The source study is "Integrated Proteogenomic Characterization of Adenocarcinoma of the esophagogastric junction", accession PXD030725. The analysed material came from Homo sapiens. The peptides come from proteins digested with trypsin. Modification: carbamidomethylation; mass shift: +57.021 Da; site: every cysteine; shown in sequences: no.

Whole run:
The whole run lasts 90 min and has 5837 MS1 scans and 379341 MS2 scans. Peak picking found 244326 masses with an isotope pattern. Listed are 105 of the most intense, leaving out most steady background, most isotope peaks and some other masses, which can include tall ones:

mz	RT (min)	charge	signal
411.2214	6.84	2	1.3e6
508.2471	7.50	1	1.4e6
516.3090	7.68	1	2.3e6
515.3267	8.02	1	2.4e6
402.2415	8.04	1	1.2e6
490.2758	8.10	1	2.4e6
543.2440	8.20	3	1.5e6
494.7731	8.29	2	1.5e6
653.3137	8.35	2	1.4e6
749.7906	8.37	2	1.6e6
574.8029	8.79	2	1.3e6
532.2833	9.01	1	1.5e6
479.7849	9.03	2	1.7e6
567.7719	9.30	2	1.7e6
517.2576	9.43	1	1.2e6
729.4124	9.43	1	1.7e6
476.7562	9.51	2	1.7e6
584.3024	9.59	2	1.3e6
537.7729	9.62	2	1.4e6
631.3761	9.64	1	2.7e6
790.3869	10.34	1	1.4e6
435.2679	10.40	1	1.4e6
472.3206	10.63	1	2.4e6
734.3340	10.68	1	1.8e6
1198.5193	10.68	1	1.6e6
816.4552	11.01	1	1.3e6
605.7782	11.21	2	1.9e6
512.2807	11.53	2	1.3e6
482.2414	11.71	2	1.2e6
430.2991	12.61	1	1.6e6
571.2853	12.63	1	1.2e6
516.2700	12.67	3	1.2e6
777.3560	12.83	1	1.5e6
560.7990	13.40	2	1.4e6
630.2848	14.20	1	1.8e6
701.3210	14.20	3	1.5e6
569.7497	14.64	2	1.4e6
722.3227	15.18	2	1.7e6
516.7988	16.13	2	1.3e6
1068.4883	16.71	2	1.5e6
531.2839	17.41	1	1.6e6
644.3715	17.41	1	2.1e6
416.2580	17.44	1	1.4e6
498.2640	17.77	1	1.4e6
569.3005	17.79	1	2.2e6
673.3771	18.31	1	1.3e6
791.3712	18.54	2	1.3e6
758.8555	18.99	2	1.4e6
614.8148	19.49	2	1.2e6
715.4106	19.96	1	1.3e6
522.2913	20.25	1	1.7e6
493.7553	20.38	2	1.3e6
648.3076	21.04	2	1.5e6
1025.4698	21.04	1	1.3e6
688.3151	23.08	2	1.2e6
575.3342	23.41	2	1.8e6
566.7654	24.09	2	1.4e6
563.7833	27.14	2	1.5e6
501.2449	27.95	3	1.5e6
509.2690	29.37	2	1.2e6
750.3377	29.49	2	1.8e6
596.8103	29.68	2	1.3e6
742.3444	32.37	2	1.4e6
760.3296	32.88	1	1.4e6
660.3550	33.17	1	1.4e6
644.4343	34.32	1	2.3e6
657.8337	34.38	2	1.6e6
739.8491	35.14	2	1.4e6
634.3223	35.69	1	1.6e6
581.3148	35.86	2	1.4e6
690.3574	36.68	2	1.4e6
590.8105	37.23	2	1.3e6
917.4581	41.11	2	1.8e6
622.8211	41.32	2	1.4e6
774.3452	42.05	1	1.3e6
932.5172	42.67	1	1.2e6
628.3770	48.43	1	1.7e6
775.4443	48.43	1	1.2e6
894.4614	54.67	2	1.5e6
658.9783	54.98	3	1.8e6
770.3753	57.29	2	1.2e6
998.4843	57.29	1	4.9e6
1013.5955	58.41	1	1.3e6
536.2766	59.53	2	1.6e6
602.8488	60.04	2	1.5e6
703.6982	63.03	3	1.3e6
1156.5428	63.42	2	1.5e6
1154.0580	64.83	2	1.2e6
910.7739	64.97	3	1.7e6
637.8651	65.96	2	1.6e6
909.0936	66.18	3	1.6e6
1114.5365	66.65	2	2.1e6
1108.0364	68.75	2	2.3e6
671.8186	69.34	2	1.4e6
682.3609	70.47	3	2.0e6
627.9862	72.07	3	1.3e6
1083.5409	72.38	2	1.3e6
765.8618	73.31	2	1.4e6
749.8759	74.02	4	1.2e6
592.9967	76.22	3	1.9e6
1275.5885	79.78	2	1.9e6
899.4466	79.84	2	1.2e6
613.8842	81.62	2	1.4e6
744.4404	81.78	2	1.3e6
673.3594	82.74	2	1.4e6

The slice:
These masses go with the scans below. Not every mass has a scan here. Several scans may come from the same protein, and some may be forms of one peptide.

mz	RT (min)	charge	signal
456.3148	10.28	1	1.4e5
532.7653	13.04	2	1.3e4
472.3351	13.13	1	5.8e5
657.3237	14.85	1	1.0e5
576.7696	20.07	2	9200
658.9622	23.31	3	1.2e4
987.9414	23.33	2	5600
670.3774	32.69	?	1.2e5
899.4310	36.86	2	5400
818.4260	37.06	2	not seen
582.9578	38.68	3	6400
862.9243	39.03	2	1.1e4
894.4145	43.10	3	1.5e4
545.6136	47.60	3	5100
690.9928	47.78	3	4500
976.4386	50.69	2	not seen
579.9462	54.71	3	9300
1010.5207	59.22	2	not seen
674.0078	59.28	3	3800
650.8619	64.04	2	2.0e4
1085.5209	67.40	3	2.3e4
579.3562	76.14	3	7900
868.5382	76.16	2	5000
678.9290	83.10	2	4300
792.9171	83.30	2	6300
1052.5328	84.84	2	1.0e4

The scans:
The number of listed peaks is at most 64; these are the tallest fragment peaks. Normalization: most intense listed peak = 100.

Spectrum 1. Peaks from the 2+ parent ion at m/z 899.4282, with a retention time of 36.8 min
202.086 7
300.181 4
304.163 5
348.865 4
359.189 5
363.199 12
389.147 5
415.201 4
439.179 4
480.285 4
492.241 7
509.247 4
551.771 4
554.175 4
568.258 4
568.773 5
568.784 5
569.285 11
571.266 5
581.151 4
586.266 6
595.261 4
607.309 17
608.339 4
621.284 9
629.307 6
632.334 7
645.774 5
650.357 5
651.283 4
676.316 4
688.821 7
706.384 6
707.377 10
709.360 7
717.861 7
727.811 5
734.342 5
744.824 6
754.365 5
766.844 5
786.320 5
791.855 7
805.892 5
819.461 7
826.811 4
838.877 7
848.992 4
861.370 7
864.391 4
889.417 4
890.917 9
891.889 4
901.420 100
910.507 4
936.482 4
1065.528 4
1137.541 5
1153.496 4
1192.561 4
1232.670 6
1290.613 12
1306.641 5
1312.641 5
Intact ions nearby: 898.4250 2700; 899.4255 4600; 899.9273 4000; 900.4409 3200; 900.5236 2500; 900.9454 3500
Assignments: 607.309 = y5 | 706.384 = y6 +V | 819.461 = y7 +I | 791.855 = y13^2 | 363.199 = b3 +SKF | 492.241 = b4 +E | 621.284 = b5 +E | 1290.613 = b11 | 359.189 = y3-18 | 766.844 = b13-18^2 | 890.917 = prec-17^2
Best hit: SKFEENEDIVVMETK
Assignment confidence: almost certain
Other possibilities: nothing close
From: Inositol 1,4,5-trisphosphate-gated calcium channel ITPR3 (ITPR3, Q14573)

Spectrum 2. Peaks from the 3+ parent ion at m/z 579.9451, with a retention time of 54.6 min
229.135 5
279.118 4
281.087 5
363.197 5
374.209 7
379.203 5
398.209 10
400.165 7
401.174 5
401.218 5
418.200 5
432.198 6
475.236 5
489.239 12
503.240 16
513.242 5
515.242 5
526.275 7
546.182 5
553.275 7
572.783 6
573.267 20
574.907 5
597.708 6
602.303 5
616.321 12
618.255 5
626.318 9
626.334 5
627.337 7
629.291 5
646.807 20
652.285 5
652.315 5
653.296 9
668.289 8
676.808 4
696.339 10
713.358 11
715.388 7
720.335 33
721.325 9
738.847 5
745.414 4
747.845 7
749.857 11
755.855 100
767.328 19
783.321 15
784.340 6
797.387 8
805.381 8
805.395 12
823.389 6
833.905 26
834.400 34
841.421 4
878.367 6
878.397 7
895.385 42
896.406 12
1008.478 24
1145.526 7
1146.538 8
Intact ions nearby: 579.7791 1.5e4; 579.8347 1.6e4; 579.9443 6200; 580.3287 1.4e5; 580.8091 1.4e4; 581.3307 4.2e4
Assignments: 374.209 = y3 +QAR | 489.239 = y4 +D | 767.328 = y6 +DY | 895.385 = y7 +Q | 1008.478 = y8 +L | 1145.526 = y9 +H | 573.267 = y9^2 | 646.807 = y10^2 +F | 720.335 = y11^2 +F | 755.855 = y12^2 +A | 805.395 = y13^2 +V | 833.905 = y14^2 +G | 878.367 = y7-17 | 432.198 = internal-FFH | 503.240 = internal-AFFH | 526.275 = internal-FHLQ | 834.400 = y14^2 13C | 1146.538 = y9 13C
Best hit: AGVAFFHLQDYDQAR
Assignment confidence: almost certain
Other possibilities: nothing close
From: Tetratricopeptide repeat protein 9C (TTC9C, Q8N5M4)
Likely also present: FHDLLSQLDDQYSR, charge 3, m/z 579.61; its peaks: 513.242 = b4 | 713.358 = b6 | 783.321 = y6 | 841.421 = b7 | 896.406 = y7

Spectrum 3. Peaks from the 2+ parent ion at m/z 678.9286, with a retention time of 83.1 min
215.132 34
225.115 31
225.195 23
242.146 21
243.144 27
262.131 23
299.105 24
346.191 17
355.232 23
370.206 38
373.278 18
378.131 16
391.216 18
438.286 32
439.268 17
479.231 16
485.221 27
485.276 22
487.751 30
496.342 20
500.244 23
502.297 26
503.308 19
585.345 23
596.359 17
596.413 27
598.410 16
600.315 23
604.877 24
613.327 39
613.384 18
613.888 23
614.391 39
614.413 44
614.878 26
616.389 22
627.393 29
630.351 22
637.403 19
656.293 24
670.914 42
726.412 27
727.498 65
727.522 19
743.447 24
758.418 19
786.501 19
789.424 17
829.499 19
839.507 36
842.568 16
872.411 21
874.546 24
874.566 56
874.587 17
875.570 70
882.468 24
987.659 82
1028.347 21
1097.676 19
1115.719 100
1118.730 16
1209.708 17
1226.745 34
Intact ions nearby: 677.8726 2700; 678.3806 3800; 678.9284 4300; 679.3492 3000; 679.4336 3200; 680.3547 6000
Assignments: 373.278 = y3 +ILK | 614.413 = y5 +QL | 727.498 = y6 +I | 874.566 = y7 +F | 987.659 = y8 +L | 1115.719 = y9 +Q | 242.146 = b2 +LQ | 370.206 = b3 +Q | 630.351 = b5 +LF | 743.447 = b6 +I | 1097.676 = b9 +QLI | 1226.745 = y10-17 | 613.888 = y10-17^2 | 613.327 = b5-17 | 726.412 = b6-17 | 355.232 = internal-IQL | 502.297 = internal-QLFI
Best hit: LQQLFIQLILK
Assignment confidence: almost certain
Other possibilities: nothing close
From: Unconventional myosin-Ig (MYO1G, B0I1T2)

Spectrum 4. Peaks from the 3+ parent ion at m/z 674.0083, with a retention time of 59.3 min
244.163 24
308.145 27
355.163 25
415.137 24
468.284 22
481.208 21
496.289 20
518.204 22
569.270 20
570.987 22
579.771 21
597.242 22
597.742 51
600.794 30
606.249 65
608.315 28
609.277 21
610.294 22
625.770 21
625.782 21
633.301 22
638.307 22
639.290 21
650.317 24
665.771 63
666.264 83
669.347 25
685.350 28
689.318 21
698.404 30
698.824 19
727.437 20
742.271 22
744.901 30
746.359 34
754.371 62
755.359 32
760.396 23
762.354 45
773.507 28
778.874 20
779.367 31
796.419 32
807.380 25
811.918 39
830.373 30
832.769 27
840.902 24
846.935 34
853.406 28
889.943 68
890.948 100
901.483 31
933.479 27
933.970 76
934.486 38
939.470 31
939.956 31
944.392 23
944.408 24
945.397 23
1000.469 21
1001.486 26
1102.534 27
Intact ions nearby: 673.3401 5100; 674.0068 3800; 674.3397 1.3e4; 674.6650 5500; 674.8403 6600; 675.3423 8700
Assignments: 830.373 = y8 | 1000.469 = y10 +GL | 569.270 = y11^2 +H | 633.301 = y12^2 +Q | 754.371 = y14^2 +LE | 889.943 = y17^2 +SAL | 939.470 = y18^2 +V | 689.318 = y13-17^2
Best hit: AAVSALLEQHGLQGDVAFGH
Assignment confidence: more likely than not
Other possibilities: nothing close
From: Unconventional myosin-Ig (MYO1G, B0I1T2), if the peptide is right

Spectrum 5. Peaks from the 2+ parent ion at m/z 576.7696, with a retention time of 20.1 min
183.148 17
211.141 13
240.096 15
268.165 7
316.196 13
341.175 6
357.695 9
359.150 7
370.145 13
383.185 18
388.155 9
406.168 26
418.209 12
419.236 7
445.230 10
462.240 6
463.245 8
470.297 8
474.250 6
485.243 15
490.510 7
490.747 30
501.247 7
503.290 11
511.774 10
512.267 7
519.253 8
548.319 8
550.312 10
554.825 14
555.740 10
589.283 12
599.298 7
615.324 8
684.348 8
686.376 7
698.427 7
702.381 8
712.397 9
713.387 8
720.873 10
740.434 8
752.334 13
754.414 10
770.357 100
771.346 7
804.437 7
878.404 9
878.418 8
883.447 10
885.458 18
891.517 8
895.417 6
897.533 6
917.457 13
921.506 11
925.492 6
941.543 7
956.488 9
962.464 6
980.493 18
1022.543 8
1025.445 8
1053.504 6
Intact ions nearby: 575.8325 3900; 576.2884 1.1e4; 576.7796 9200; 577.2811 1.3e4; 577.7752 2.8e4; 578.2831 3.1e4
Assignments: 406.168 = y3 +HSY | 519.253 = y4 +I | 770.357 = y7 +GGH | 883.447 = y8 +I | 980.493 = y9 +P | 490.747 = y9^2 | 383.185 = b4 | 388.155 = y3-18 | 501.247 = y4-18 | 752.334 = y7-18 | 962.464 = y9-18 | 268.165 = internal-PIG | 445.230 = internal-GHIH | 462.240 = internal-PIGGH
Best hit: GDPIGGHIHSY
Assignment confidence: almost certain
Other possibilities: nothing close
From: Unconventional myosin-Ig (MYO1G, B0I1T2)

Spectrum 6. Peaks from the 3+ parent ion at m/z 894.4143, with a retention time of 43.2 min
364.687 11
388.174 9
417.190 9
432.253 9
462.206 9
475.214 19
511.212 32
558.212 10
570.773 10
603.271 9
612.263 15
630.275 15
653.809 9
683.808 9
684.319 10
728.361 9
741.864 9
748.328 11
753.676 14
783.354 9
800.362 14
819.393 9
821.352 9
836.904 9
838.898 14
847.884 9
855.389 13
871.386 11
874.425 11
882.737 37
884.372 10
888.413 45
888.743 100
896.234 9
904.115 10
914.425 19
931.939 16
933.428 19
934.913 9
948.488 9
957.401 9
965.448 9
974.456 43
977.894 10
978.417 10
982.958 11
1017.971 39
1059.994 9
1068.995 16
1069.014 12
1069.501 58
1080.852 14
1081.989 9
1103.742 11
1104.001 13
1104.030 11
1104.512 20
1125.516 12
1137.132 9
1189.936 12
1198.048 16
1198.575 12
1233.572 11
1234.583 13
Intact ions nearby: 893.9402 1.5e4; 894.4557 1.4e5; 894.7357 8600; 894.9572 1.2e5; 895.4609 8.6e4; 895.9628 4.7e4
Assignments: 974.456 = y16^2 | 1017.971 = y17^2 +S | 1104.030 = y19^2 +AT | 1198.048 = y21^2 +TS | 1233.572 = y22^2 +A | 475.214 = b5 | 821.352 = b9 | 1125.516 = b21^2 | 965.448 = y16-18^2 | 1059.994 = y18-17^2 | 630.275 = b7-17 | 888.413 = prec-18^3 | 888.743 = prec-17^3
Best hit: QSATSATSSNALWEVEVVHHDPCR
Assignment confidence: highly likely
Other possibilities: nothing close
From: Inositol 1,4,5-trisphosphate-gated calcium channel ITPR3 (ITPR3, Q14573)

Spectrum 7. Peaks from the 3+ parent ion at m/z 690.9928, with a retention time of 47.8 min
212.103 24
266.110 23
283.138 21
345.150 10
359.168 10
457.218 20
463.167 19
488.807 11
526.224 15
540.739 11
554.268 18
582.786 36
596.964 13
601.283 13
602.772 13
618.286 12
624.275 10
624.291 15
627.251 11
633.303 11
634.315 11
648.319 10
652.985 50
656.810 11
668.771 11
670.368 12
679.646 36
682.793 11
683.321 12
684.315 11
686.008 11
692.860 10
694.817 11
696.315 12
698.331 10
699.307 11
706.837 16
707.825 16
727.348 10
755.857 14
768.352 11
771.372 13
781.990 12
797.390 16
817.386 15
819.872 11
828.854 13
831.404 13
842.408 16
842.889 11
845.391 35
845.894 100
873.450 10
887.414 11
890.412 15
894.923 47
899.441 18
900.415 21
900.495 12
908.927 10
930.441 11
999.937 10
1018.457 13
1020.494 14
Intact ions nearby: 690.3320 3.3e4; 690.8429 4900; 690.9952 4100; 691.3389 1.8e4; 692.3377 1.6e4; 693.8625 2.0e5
Assignments: 601.283 = y5 | 771.372 = y7 +GL | 842.408 = y8 +A | 899.441 = y9 +G | 582.786 = y11^2 +HQ | 633.303 = y12^2 +T | 706.837 = y13^2 +F | 845.391 = y15^2 +YN | 894.923 = y16^2 +V | 930.441 = y17^2 +A | 652.985 = y18^3 +P | 212.103 = b2 +NP | 283.138 = b3 +A | 908.927 = b17^2 | 624.291 = y12-18^2 | 698.331 = y13-17^2 | 266.110 = b3-17 | 890.412 = b8-17 | 727.348 = b14-17^2 | 900.415 = b17-17^2 | 526.224 = internal-YNFT
Best hit: NPAVYNFTHQGAGLNMTVH
Assignment confidence: almost certain
Other possibilities: nothing close
From: Unconventional myosin-Ig (MYO1G, B0I1T2)

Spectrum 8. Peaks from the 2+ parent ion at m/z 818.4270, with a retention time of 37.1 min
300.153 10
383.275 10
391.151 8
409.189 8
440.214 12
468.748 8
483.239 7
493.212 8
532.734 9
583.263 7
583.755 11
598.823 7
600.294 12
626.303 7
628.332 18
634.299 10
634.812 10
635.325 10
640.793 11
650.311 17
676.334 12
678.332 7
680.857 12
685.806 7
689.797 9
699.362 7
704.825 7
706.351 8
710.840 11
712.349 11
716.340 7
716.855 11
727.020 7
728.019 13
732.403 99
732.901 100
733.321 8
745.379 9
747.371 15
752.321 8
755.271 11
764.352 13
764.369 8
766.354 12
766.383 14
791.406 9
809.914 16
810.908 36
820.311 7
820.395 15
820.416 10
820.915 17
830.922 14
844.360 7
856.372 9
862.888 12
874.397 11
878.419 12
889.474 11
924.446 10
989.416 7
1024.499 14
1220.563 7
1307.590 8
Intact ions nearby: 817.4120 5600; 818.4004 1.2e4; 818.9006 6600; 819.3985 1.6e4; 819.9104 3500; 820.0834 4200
Assignments: 889.474 = y7 | 598.823 = y10^2 +GHI | 732.403 = y13^2 +PIG | 440.214 = b5 | 634.299 = b7 +GH | 747.371 = b8 +I | 680.857 = b13^2 | 745.379 = b14^2 +E | 809.914 = prec-17^2 | 732.901 = y13^2 13C
Best hit: GDPIGGHIHSYLLEK
Assignment confidence: highly likely
Other possibilities: nothing close
From: Unconventional myosin-Ig (MYO1G, B0I1T2)

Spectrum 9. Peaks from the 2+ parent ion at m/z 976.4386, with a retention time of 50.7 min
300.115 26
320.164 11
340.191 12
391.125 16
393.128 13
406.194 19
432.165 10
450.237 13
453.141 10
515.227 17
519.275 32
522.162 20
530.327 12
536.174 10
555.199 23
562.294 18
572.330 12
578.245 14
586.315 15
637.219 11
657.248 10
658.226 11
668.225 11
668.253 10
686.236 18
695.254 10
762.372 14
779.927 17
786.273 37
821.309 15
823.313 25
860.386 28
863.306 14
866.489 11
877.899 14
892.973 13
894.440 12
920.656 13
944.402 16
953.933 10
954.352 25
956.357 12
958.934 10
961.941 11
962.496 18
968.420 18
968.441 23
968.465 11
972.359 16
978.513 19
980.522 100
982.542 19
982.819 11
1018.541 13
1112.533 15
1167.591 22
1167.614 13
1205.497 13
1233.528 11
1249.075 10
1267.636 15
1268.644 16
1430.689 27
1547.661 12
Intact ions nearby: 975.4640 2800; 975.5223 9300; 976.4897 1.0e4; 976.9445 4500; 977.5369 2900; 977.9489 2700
Assignments: 406.194 = y4 | 519.275 = y5 +L | 980.522 = y9 | 1267.636 = y11 +TW | 1430.689 = y12 +Y | 860.386 = y14^2 +CE | 393.128 = b3 +MTC | 522.162 = b4 +E | 786.273 = b6 +YT | 972.359 = b7 +W | 962.496 = y9-18 | 954.352 = b7-18 | 391.125 = internal-TCE | 453.141 = internal-CEY | 1268.644 = y11 13C
Best hit: MTCEYTWPNHLLGSDK
Assignment confidence: almost certain
Other possibilities: nothing close
From: Unconventional myosin-Ig (MYO1G, B0I1T2)

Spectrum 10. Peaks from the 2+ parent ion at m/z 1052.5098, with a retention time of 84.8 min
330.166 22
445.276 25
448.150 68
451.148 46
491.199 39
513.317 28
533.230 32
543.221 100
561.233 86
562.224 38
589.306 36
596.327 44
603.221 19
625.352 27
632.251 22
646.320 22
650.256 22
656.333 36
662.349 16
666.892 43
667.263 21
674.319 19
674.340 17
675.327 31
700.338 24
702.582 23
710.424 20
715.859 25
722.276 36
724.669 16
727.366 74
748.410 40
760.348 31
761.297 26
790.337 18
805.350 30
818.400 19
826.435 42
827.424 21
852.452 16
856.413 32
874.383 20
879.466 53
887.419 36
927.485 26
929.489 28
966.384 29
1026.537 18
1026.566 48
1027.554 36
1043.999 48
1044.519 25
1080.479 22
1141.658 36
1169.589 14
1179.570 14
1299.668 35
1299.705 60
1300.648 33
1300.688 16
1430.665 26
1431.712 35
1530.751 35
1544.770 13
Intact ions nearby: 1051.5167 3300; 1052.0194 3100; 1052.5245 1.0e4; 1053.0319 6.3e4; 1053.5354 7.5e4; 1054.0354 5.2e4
Assignments: 596.327 = y5 | 727.366 = y6 +M | 826.435 = y7 +V | 927.485 = y8 +T | 1299.668 = y11 +CIV | 715.859 = y12^2 +M | 879.466 = y15^2 +TLL | 448.150 = b4 | 561.233 = b5 +L | 674.319 = b6 +L | 543.221 = b5-18 | 646.320 = a6 | 1043.999 = prec-17^2 | 330.166 = internal-DTL
Best hit: ACDTLLMCIVTVMNHGLR
Assignment confidence: almost certain
Other possibilities: nothing close
From: Inositol 1,4,5-trisphosphate-gated calcium channel ITPR3 (ITPR3, Q14573)

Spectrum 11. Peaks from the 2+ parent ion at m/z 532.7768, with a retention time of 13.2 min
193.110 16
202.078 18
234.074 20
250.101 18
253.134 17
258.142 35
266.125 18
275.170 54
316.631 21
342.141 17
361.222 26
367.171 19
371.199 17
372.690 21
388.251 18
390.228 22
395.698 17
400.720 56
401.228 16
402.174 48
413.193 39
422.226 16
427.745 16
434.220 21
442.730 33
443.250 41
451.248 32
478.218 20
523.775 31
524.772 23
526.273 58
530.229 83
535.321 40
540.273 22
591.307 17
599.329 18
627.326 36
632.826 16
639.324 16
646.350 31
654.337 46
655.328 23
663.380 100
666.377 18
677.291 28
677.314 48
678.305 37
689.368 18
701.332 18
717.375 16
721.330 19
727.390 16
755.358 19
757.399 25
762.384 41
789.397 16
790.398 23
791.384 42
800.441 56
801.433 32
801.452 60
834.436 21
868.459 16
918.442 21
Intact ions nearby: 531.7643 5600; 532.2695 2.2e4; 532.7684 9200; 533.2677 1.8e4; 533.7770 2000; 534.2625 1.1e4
Assignments: 275.170 = y2 +QK | 388.251 = y3 +L | 535.321 = y4 +F | 663.380 = y5 +Q | 800.441 = y6 +H | 400.720 = y6^2 | 451.248 = y7^2 +T | 402.174 = b3 +YTH | 530.229 = b4 +Q | 677.314 = b5 +F | 790.398 = b6 +L | 395.698 = b6^2 | 918.442 = b7 +Q | 258.142 = y2-17 | 646.350 = y5-17 | 442.730 = y7-17^2 | 762.384 = a6 | 523.775 = prec-18^2 | 367.171 = internal-THQ | 413.193 = internal-HQF | 526.273 = internal-HQFL
Best hit: YTHQFLQK
Assignment confidence: almost certain
Other possibilities: nothing close
From: Inositol 1,4,5-trisphosphate-gated calcium channel ITPR3 (ITPR3, Q14573)

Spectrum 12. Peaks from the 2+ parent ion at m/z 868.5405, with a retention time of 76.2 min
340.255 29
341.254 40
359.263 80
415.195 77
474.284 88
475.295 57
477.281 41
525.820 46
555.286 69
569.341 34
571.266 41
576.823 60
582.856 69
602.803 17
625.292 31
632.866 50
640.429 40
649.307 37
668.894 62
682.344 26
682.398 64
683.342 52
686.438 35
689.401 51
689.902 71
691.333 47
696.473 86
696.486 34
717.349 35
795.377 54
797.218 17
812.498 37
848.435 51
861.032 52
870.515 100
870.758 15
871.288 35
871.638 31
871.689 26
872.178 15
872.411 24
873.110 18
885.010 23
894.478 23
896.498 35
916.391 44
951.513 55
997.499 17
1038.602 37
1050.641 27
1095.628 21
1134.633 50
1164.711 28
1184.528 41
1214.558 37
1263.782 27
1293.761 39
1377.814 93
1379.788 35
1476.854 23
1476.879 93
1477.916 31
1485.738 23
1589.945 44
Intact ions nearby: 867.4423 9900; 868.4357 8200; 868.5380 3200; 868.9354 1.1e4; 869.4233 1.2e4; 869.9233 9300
Assignments: 359.263 = y3 +VIK | 474.284 = y4 +D | 686.438 = y6 +LV | 340.255 = b3 +ILI | 696.473 = b6 +SLR | 1050.641 = b9 +PQE | 525.820 = b9^2 | 1377.814 = b12 +LVD | 689.401 = b12^2 | 1476.879 = b13 +V | 1589.945 = b14 +I | 341.254 = y3-18 | 1379.788 = y12-17 | 689.902 = y12-18^2
Best hit: ILISLRPQELVDVIK
Assignment confidence: almost certain
Other possibilities: nothing close
From: Inositol 1,4,5-trisphosphate-gated calcium channel ITPR3 (ITPR3, Q14573)

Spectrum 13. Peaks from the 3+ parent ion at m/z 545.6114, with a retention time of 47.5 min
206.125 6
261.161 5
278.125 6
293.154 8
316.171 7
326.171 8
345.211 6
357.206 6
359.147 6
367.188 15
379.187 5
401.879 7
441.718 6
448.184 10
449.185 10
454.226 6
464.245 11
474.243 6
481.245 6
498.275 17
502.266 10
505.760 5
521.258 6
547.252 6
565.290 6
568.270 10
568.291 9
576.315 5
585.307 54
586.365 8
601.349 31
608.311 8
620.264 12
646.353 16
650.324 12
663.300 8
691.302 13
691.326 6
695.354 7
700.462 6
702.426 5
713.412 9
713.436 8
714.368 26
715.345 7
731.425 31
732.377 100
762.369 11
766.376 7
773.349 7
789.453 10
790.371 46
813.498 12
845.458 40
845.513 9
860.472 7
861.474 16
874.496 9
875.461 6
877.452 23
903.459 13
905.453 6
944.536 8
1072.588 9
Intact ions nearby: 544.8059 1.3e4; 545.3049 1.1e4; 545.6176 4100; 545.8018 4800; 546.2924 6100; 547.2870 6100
Assignments: 206.125 = y3^2 +HVR | 498.275 = y4 +S | 585.307 = y5 +S | 293.154 = y5^2 | 732.377 = y6 +F | 845.458 = y7 +L | 944.536 = y8 +V | 1072.588 = y10 +GA | 620.264 = b6 | 691.302 = b7 +A | 790.371 = b8 +V | 903.459 = b9 +L | 481.245 = y4-17 | 714.368 = y6-18 | 715.345 = y6-17 | 773.349 = b8-17 | 875.461 = a9 | 261.161 = internal-LF
Best hit: DKDGFGAVLFSSHVR
Assignment confidence: almost certain
Other possibilities: nothing close
From: Unconventional myosin-Ig (MYO1G, B0I1T2)

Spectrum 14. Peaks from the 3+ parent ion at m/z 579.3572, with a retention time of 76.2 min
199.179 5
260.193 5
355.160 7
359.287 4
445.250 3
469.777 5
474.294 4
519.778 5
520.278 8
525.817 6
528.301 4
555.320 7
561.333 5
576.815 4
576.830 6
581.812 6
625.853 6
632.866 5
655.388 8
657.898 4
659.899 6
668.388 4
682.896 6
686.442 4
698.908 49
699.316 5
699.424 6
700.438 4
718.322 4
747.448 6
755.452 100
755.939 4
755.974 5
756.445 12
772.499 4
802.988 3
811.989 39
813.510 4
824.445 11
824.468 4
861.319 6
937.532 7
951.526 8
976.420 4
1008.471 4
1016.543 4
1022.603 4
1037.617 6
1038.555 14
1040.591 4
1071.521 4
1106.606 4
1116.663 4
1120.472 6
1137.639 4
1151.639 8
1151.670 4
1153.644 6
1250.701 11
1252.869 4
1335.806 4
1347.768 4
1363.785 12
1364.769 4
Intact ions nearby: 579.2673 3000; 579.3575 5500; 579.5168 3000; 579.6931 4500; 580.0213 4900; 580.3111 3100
Same neutral mass as scan 12, at another charge and at about the same time. The peaks in common include that scan's b9^2, y4 and y6.
Assignments: 260.193 = y2 +IK | 474.294 = y4 +DV | 686.442 = y6 +LV | 1040.591 = y9 +PQE | 655.388 = y11^2 +LR | 698.908 = y12^2 +S | 755.452 = y13^2 +I | 811.989 = y14^2 +L | 525.817 = b9^2 | 802.988 = y14-18^2 | 199.179 = a2 | 355.160 = internal-PQE
Best hit: ILISLRPQELVDVIK
Assignment confidence: almost certain
Other possibilities: nothing close
From: Inositol 1,4,5-trisphosphate-gated calcium channel ITPR3 (ITPR3, Q14573)

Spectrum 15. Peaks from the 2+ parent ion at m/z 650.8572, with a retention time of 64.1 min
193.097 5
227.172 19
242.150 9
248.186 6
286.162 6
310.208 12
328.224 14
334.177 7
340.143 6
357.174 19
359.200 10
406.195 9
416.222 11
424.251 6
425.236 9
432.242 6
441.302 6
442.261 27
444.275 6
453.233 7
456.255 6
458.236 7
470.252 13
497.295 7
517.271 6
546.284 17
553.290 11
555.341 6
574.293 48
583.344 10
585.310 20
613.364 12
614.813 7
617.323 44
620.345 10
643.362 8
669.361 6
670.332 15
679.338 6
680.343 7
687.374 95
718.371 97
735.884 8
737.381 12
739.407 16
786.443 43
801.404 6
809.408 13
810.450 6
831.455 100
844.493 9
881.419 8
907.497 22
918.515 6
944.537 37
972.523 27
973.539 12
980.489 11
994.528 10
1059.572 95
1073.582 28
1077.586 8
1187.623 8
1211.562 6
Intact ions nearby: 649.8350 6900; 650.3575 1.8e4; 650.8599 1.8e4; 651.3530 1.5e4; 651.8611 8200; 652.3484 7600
Assignments: 546.284 = y4 | 617.323 = y5 +A | 718.371 = y6 +T | 831.455 = y7 +I | 944.537 = y8 +I | 1059.572 = y9 +D | 1187.623 = y10 +Q | 242.150 = b2 +LQ | 357.174 = b3 +D | 583.344 = b5 +II | 585.310 = y10-18^2 | 453.233 = b4-17
Best hit: LQDIITALEER
Assignment confidence: almost certain
Other possibilities: nothing close
From: Inositol 1,4,5-trisphosphate-gated calcium channel ITPR3 (ITPR3, Q14573)
Likely also present: LLTWVIGTGSPR, charge 2, m/z 650.37; its peaks: 328.224 = b3 | 359.200 = y3 | 416.222 = y4 | 517.271 = y5 | 574.293 = y6 | 687.374 = y7 | 786.443 = y8 | 972.523 = y9

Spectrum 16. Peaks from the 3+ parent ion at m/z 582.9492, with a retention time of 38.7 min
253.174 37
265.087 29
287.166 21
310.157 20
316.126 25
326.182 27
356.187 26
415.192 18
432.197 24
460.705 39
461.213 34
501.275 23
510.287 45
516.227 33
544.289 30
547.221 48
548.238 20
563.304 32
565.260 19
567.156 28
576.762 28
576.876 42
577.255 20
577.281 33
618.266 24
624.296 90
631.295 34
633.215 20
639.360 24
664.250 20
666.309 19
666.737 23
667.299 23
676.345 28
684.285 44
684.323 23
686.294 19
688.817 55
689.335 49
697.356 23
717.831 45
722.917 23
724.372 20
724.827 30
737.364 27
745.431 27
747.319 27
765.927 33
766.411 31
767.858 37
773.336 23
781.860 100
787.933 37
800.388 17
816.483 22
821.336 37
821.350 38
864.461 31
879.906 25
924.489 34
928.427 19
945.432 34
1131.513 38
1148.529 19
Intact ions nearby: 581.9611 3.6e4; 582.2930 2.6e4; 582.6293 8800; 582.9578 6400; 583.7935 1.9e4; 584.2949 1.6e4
Assignments: 432.197 = y3 +PCR | 547.221 = y4 +D | 684.285 = y5 +H | 821.350 = y6 +H | 460.705 = y7^2 +V | 1148.529 = y9 +EV | 624.296 = y10^2 +V | 688.817 = y11^2 +E | 781.860 = y12^2 +W | 1131.513 = y9-17 | 773.336 = y12-17^2 | 577.281 = prec-17^3 | 415.192 = internal-WEV
Best hit: ALWEVEVVHHDPCR
Assignment confidence: almost certain
Other possibilities: nothing close
From: Inositol 1,4,5-trisphosphate-gated calcium channel ITPR3 (ITPR3, Q14573)

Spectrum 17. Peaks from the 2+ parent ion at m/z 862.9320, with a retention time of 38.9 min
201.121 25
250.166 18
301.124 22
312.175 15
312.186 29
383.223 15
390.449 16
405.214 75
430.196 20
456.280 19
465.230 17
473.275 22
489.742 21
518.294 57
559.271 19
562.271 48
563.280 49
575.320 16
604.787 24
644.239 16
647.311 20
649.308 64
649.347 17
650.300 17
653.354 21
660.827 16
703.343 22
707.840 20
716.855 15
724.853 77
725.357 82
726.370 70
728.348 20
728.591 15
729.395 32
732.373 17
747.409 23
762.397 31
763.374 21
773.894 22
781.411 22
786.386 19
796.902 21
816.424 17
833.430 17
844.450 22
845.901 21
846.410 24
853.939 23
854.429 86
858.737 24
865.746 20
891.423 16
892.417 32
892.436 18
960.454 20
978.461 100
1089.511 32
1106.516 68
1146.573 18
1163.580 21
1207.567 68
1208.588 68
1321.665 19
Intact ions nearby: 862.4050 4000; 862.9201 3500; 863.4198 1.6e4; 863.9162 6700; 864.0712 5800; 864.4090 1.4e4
Assignments: 312.175 = y2 +HR | 562.271 = y4 +SY | 649.308 = y5 +S | 762.397 = y6 +L | 891.423 = y7 +E | 978.461 = y8 +S | 489.742 = y8^2 | 1106.516 = y9 +Q | 1207.567 = y10 +T | 660.827 = y11^2 +L | 724.853 = y12^2 +Q | 781.411 = y13^2 +L | 405.214 = b3 +YLQ | 518.294 = b4 +L | 747.409 = b6 +TQ | 1163.580 = b10 | 960.454 = y8-18 | 1089.511 = y9-17 | 729.395 = b6-18 | 816.424 = b7-18 | 1146.573 = b10-17 | 853.939 = prec-18^2 | 854.429 = prec-17^2 | 201.121 = internal-LS | 456.280 = internal-LQLT | 725.357 = y12^2 13C
Best hit: YLQLTQSELSSYHR
Assignment confidence: almost certain
Other possibilities: nothing close
From: Tetratricopeptide repeat protein 9C (TTC9C, Q8N5M4)

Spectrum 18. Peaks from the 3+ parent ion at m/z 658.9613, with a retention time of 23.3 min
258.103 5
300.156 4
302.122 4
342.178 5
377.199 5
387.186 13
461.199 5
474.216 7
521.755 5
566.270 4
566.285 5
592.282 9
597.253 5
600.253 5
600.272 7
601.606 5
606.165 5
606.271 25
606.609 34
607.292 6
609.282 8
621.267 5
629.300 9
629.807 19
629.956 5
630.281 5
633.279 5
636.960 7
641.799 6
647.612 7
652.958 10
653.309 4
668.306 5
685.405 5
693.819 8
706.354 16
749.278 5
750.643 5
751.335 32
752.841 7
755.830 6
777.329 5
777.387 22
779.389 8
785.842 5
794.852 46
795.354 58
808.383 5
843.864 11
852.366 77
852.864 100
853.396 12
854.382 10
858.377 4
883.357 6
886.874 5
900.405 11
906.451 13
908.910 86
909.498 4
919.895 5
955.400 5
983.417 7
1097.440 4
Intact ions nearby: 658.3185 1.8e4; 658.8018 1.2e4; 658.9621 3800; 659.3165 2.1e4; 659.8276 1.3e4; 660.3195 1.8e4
Assignments: 377.199 = y3 +AMR | 607.292 = y5 +TE | 706.354 = y6 +V | 777.387 = y7 +A | 521.755 = y9^2 +HQ | 629.300 = y11^2 +QS | 693.819 = y12^2 +E | 751.335 = y13^2 +D | 794.852 = y14^2 +S | 852.366 = y15^2 +D | 908.910 = y16^2 +L | 606.271 = y16^3 | 629.956 = y17^3 +A | 387.186 = b4 | 474.216 = b5 +S | 785.842 = y14-18^2 | 843.864 = y15-17^2 | 900.405 = y16-17^2 | 652.958 = prec-18^3 | 300.156 = internal-ALD | 606.609 = y16^3 13C | 795.354 = y14^2 13C | 852.864 = y15^2 13C
Best hit: SALDSDEQSHQAVTEAMR
Assignment confidence: almost certain
Other possibilities: nothing close
From: Unconventional myosin-Ig (MYO1G, B0I1T2)

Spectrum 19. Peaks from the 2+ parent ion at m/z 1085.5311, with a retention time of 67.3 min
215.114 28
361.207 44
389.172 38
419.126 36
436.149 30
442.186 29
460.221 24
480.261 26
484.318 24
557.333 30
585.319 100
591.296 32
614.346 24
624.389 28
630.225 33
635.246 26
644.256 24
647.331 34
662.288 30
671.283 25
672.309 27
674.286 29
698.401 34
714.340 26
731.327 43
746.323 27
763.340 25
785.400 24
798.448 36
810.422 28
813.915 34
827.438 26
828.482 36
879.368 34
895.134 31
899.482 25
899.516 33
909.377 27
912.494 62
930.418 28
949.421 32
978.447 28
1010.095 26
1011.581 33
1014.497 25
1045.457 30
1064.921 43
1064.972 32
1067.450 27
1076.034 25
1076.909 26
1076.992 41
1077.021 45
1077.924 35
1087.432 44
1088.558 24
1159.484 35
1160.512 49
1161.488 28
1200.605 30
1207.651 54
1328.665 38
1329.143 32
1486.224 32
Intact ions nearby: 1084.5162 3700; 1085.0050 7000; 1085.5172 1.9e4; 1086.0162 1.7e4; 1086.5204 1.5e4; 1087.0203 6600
Assignments: nothing assigned
Best hit: no reliable match

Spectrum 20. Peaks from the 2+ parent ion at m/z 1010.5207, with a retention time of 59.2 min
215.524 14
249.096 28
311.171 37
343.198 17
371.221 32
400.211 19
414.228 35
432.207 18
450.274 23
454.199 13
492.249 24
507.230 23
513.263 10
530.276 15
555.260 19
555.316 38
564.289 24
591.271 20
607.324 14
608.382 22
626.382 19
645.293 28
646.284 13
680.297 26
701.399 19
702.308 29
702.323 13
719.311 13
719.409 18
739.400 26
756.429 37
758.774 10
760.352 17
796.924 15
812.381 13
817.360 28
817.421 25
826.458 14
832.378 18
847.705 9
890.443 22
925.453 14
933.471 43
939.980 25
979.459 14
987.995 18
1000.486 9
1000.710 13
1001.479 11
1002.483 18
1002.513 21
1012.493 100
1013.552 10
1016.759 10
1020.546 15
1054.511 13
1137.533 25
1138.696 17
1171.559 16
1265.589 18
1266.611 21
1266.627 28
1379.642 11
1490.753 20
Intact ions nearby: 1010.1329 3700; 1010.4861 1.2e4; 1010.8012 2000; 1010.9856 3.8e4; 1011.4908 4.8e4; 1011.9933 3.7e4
Assignments: 530.276 = y5 | 645.293 = y6 +D | 702.323 = y7 +G | 1000.486 = y10 +GLQ | 1137.533 = y11 +H | 1265.589 = y12 +Q | 626.382 = b7 | 1020.546 = b10 +EQH | 1490.753 = b15 | 812.381 = y8-18 | 925.453 = y9-18 | 311.171 = b4-18 | 608.382 = b7-18
Best hit: AAVSALLEQHGLQGDVAFGH
Assignment confidence: more likely than not
Other possibilities: nothing close
From: Unconventional myosin-Ig (MYO1G, B0I1T2), if the peptide is right

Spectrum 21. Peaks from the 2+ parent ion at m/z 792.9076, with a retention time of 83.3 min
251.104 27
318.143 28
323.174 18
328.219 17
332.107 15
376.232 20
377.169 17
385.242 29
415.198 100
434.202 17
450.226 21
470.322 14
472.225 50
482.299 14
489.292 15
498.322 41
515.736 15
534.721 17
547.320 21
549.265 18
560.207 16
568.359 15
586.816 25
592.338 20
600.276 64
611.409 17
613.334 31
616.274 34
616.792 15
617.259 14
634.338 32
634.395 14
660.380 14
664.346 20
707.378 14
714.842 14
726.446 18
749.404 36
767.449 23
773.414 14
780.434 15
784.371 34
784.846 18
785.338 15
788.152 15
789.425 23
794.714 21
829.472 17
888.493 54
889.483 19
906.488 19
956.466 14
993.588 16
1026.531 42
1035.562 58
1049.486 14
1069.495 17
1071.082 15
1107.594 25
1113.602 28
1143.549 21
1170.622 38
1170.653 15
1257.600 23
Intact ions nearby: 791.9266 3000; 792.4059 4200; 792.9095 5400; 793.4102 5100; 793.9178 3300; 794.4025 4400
Assignments: 318.143 = y3 +PAM | 415.198 = y4 +P | 472.225 = y5 +G | 600.276 = y6 +Q | 1257.600 = y12 | 328.219 = b3 +TLL | 385.242 = b4 +G | 498.322 = b5 +I | 611.409 = b6 +I | 726.446 = b7 +D | 1113.602 = b10 +CVQ | 1170.622 = b11 +G | 1069.495 = y10-18
Best hit: TLLGIIDCVQGPPAM
Assignment confidence: almost certain
Other possibilities: nothing close
From: Inositol 1,4,5-trisphosphate-gated calcium channel ITPR3 (ITPR3, Q14573)

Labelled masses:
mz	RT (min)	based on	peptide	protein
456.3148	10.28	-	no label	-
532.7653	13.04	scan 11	YTHQFLQK	ITPR3
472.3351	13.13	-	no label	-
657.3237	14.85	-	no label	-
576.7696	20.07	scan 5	GDPIGGHIHSY	MYO1G
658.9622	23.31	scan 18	SALDSDEQSHQAVTEAMR	MYO1G
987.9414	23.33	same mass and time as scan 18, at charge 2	SALDSDEQSHQAVTEAMR	MYO1G
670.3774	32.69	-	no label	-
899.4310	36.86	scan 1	SKFEENEDIVVMETK	ITPR3
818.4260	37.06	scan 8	GDPIGGHIHSYLLEK	MYO1G
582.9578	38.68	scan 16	ALWEVEVVHHDPCR	ITPR3
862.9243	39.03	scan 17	YLQLTQSELSSYHR	TTC9C
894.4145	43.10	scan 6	QSATSATSSNALWEVEVVHHDPCR	ITPR3
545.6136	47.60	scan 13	DKDGFGAVLFSSHVR	MYO1G
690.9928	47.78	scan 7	NPAVYNFTHQGAGLNMTVH	MYO1G
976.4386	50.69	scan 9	MTCEYTWPNHLLGSDK	MYO1G
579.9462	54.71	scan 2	AGVAFFHLQDYDQAR	TTC9C
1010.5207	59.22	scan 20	AAVSALLEQHGLQGDVAFGH (uncertain)	MYO1G, if the peptide is right
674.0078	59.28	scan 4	AAVSALLEQHGLQGDVAFGH (uncertain)	MYO1G, if the peptide is right
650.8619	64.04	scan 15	LQDIITALEER	ITPR3
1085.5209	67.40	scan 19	no label	-
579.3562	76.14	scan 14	ILISLRPQELVDVIK	ITPR3
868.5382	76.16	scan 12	ILISLRPQELVDVIK	ITPR3
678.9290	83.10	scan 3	LQQLFIQLILK	MYO1G
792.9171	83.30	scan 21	TLLGIIDCVQGPPAM	ITPR3
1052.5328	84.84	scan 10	ACDTLLMCIVTVMNHGLR	ITPR3

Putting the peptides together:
- Scans 1, 6, 10, 11, 12, 14, 15, 16 and 21: 8 peptides of Inositol 1,4,5-trisphosphate-gated calcium channel ITPR3 (ITPR3, Q14573). These scans cover residues 271-294, 887-901, 954-968, 1227-1234, 1595-1605, 2016-2030 and 2454-2471 of its 2671 residues.
- Scans 2 and 17: 2 peptides of Tetratricopeptide repeat protein 9C (TTC9C, Q8N5M4). These scans cover residues 114-128 and 147-160 of its 171 residues.
- Scans 3, 5, 7, 8, 9, 13 and 18: 7 peptides of Unconventional myosin-Ig (MYO1G, B0I1T2). These scans cover residues 174-188, 224-260, 419-429, 653-668 and 862-876 of its 1018 residues. Scans 4 and 20 may belong here too.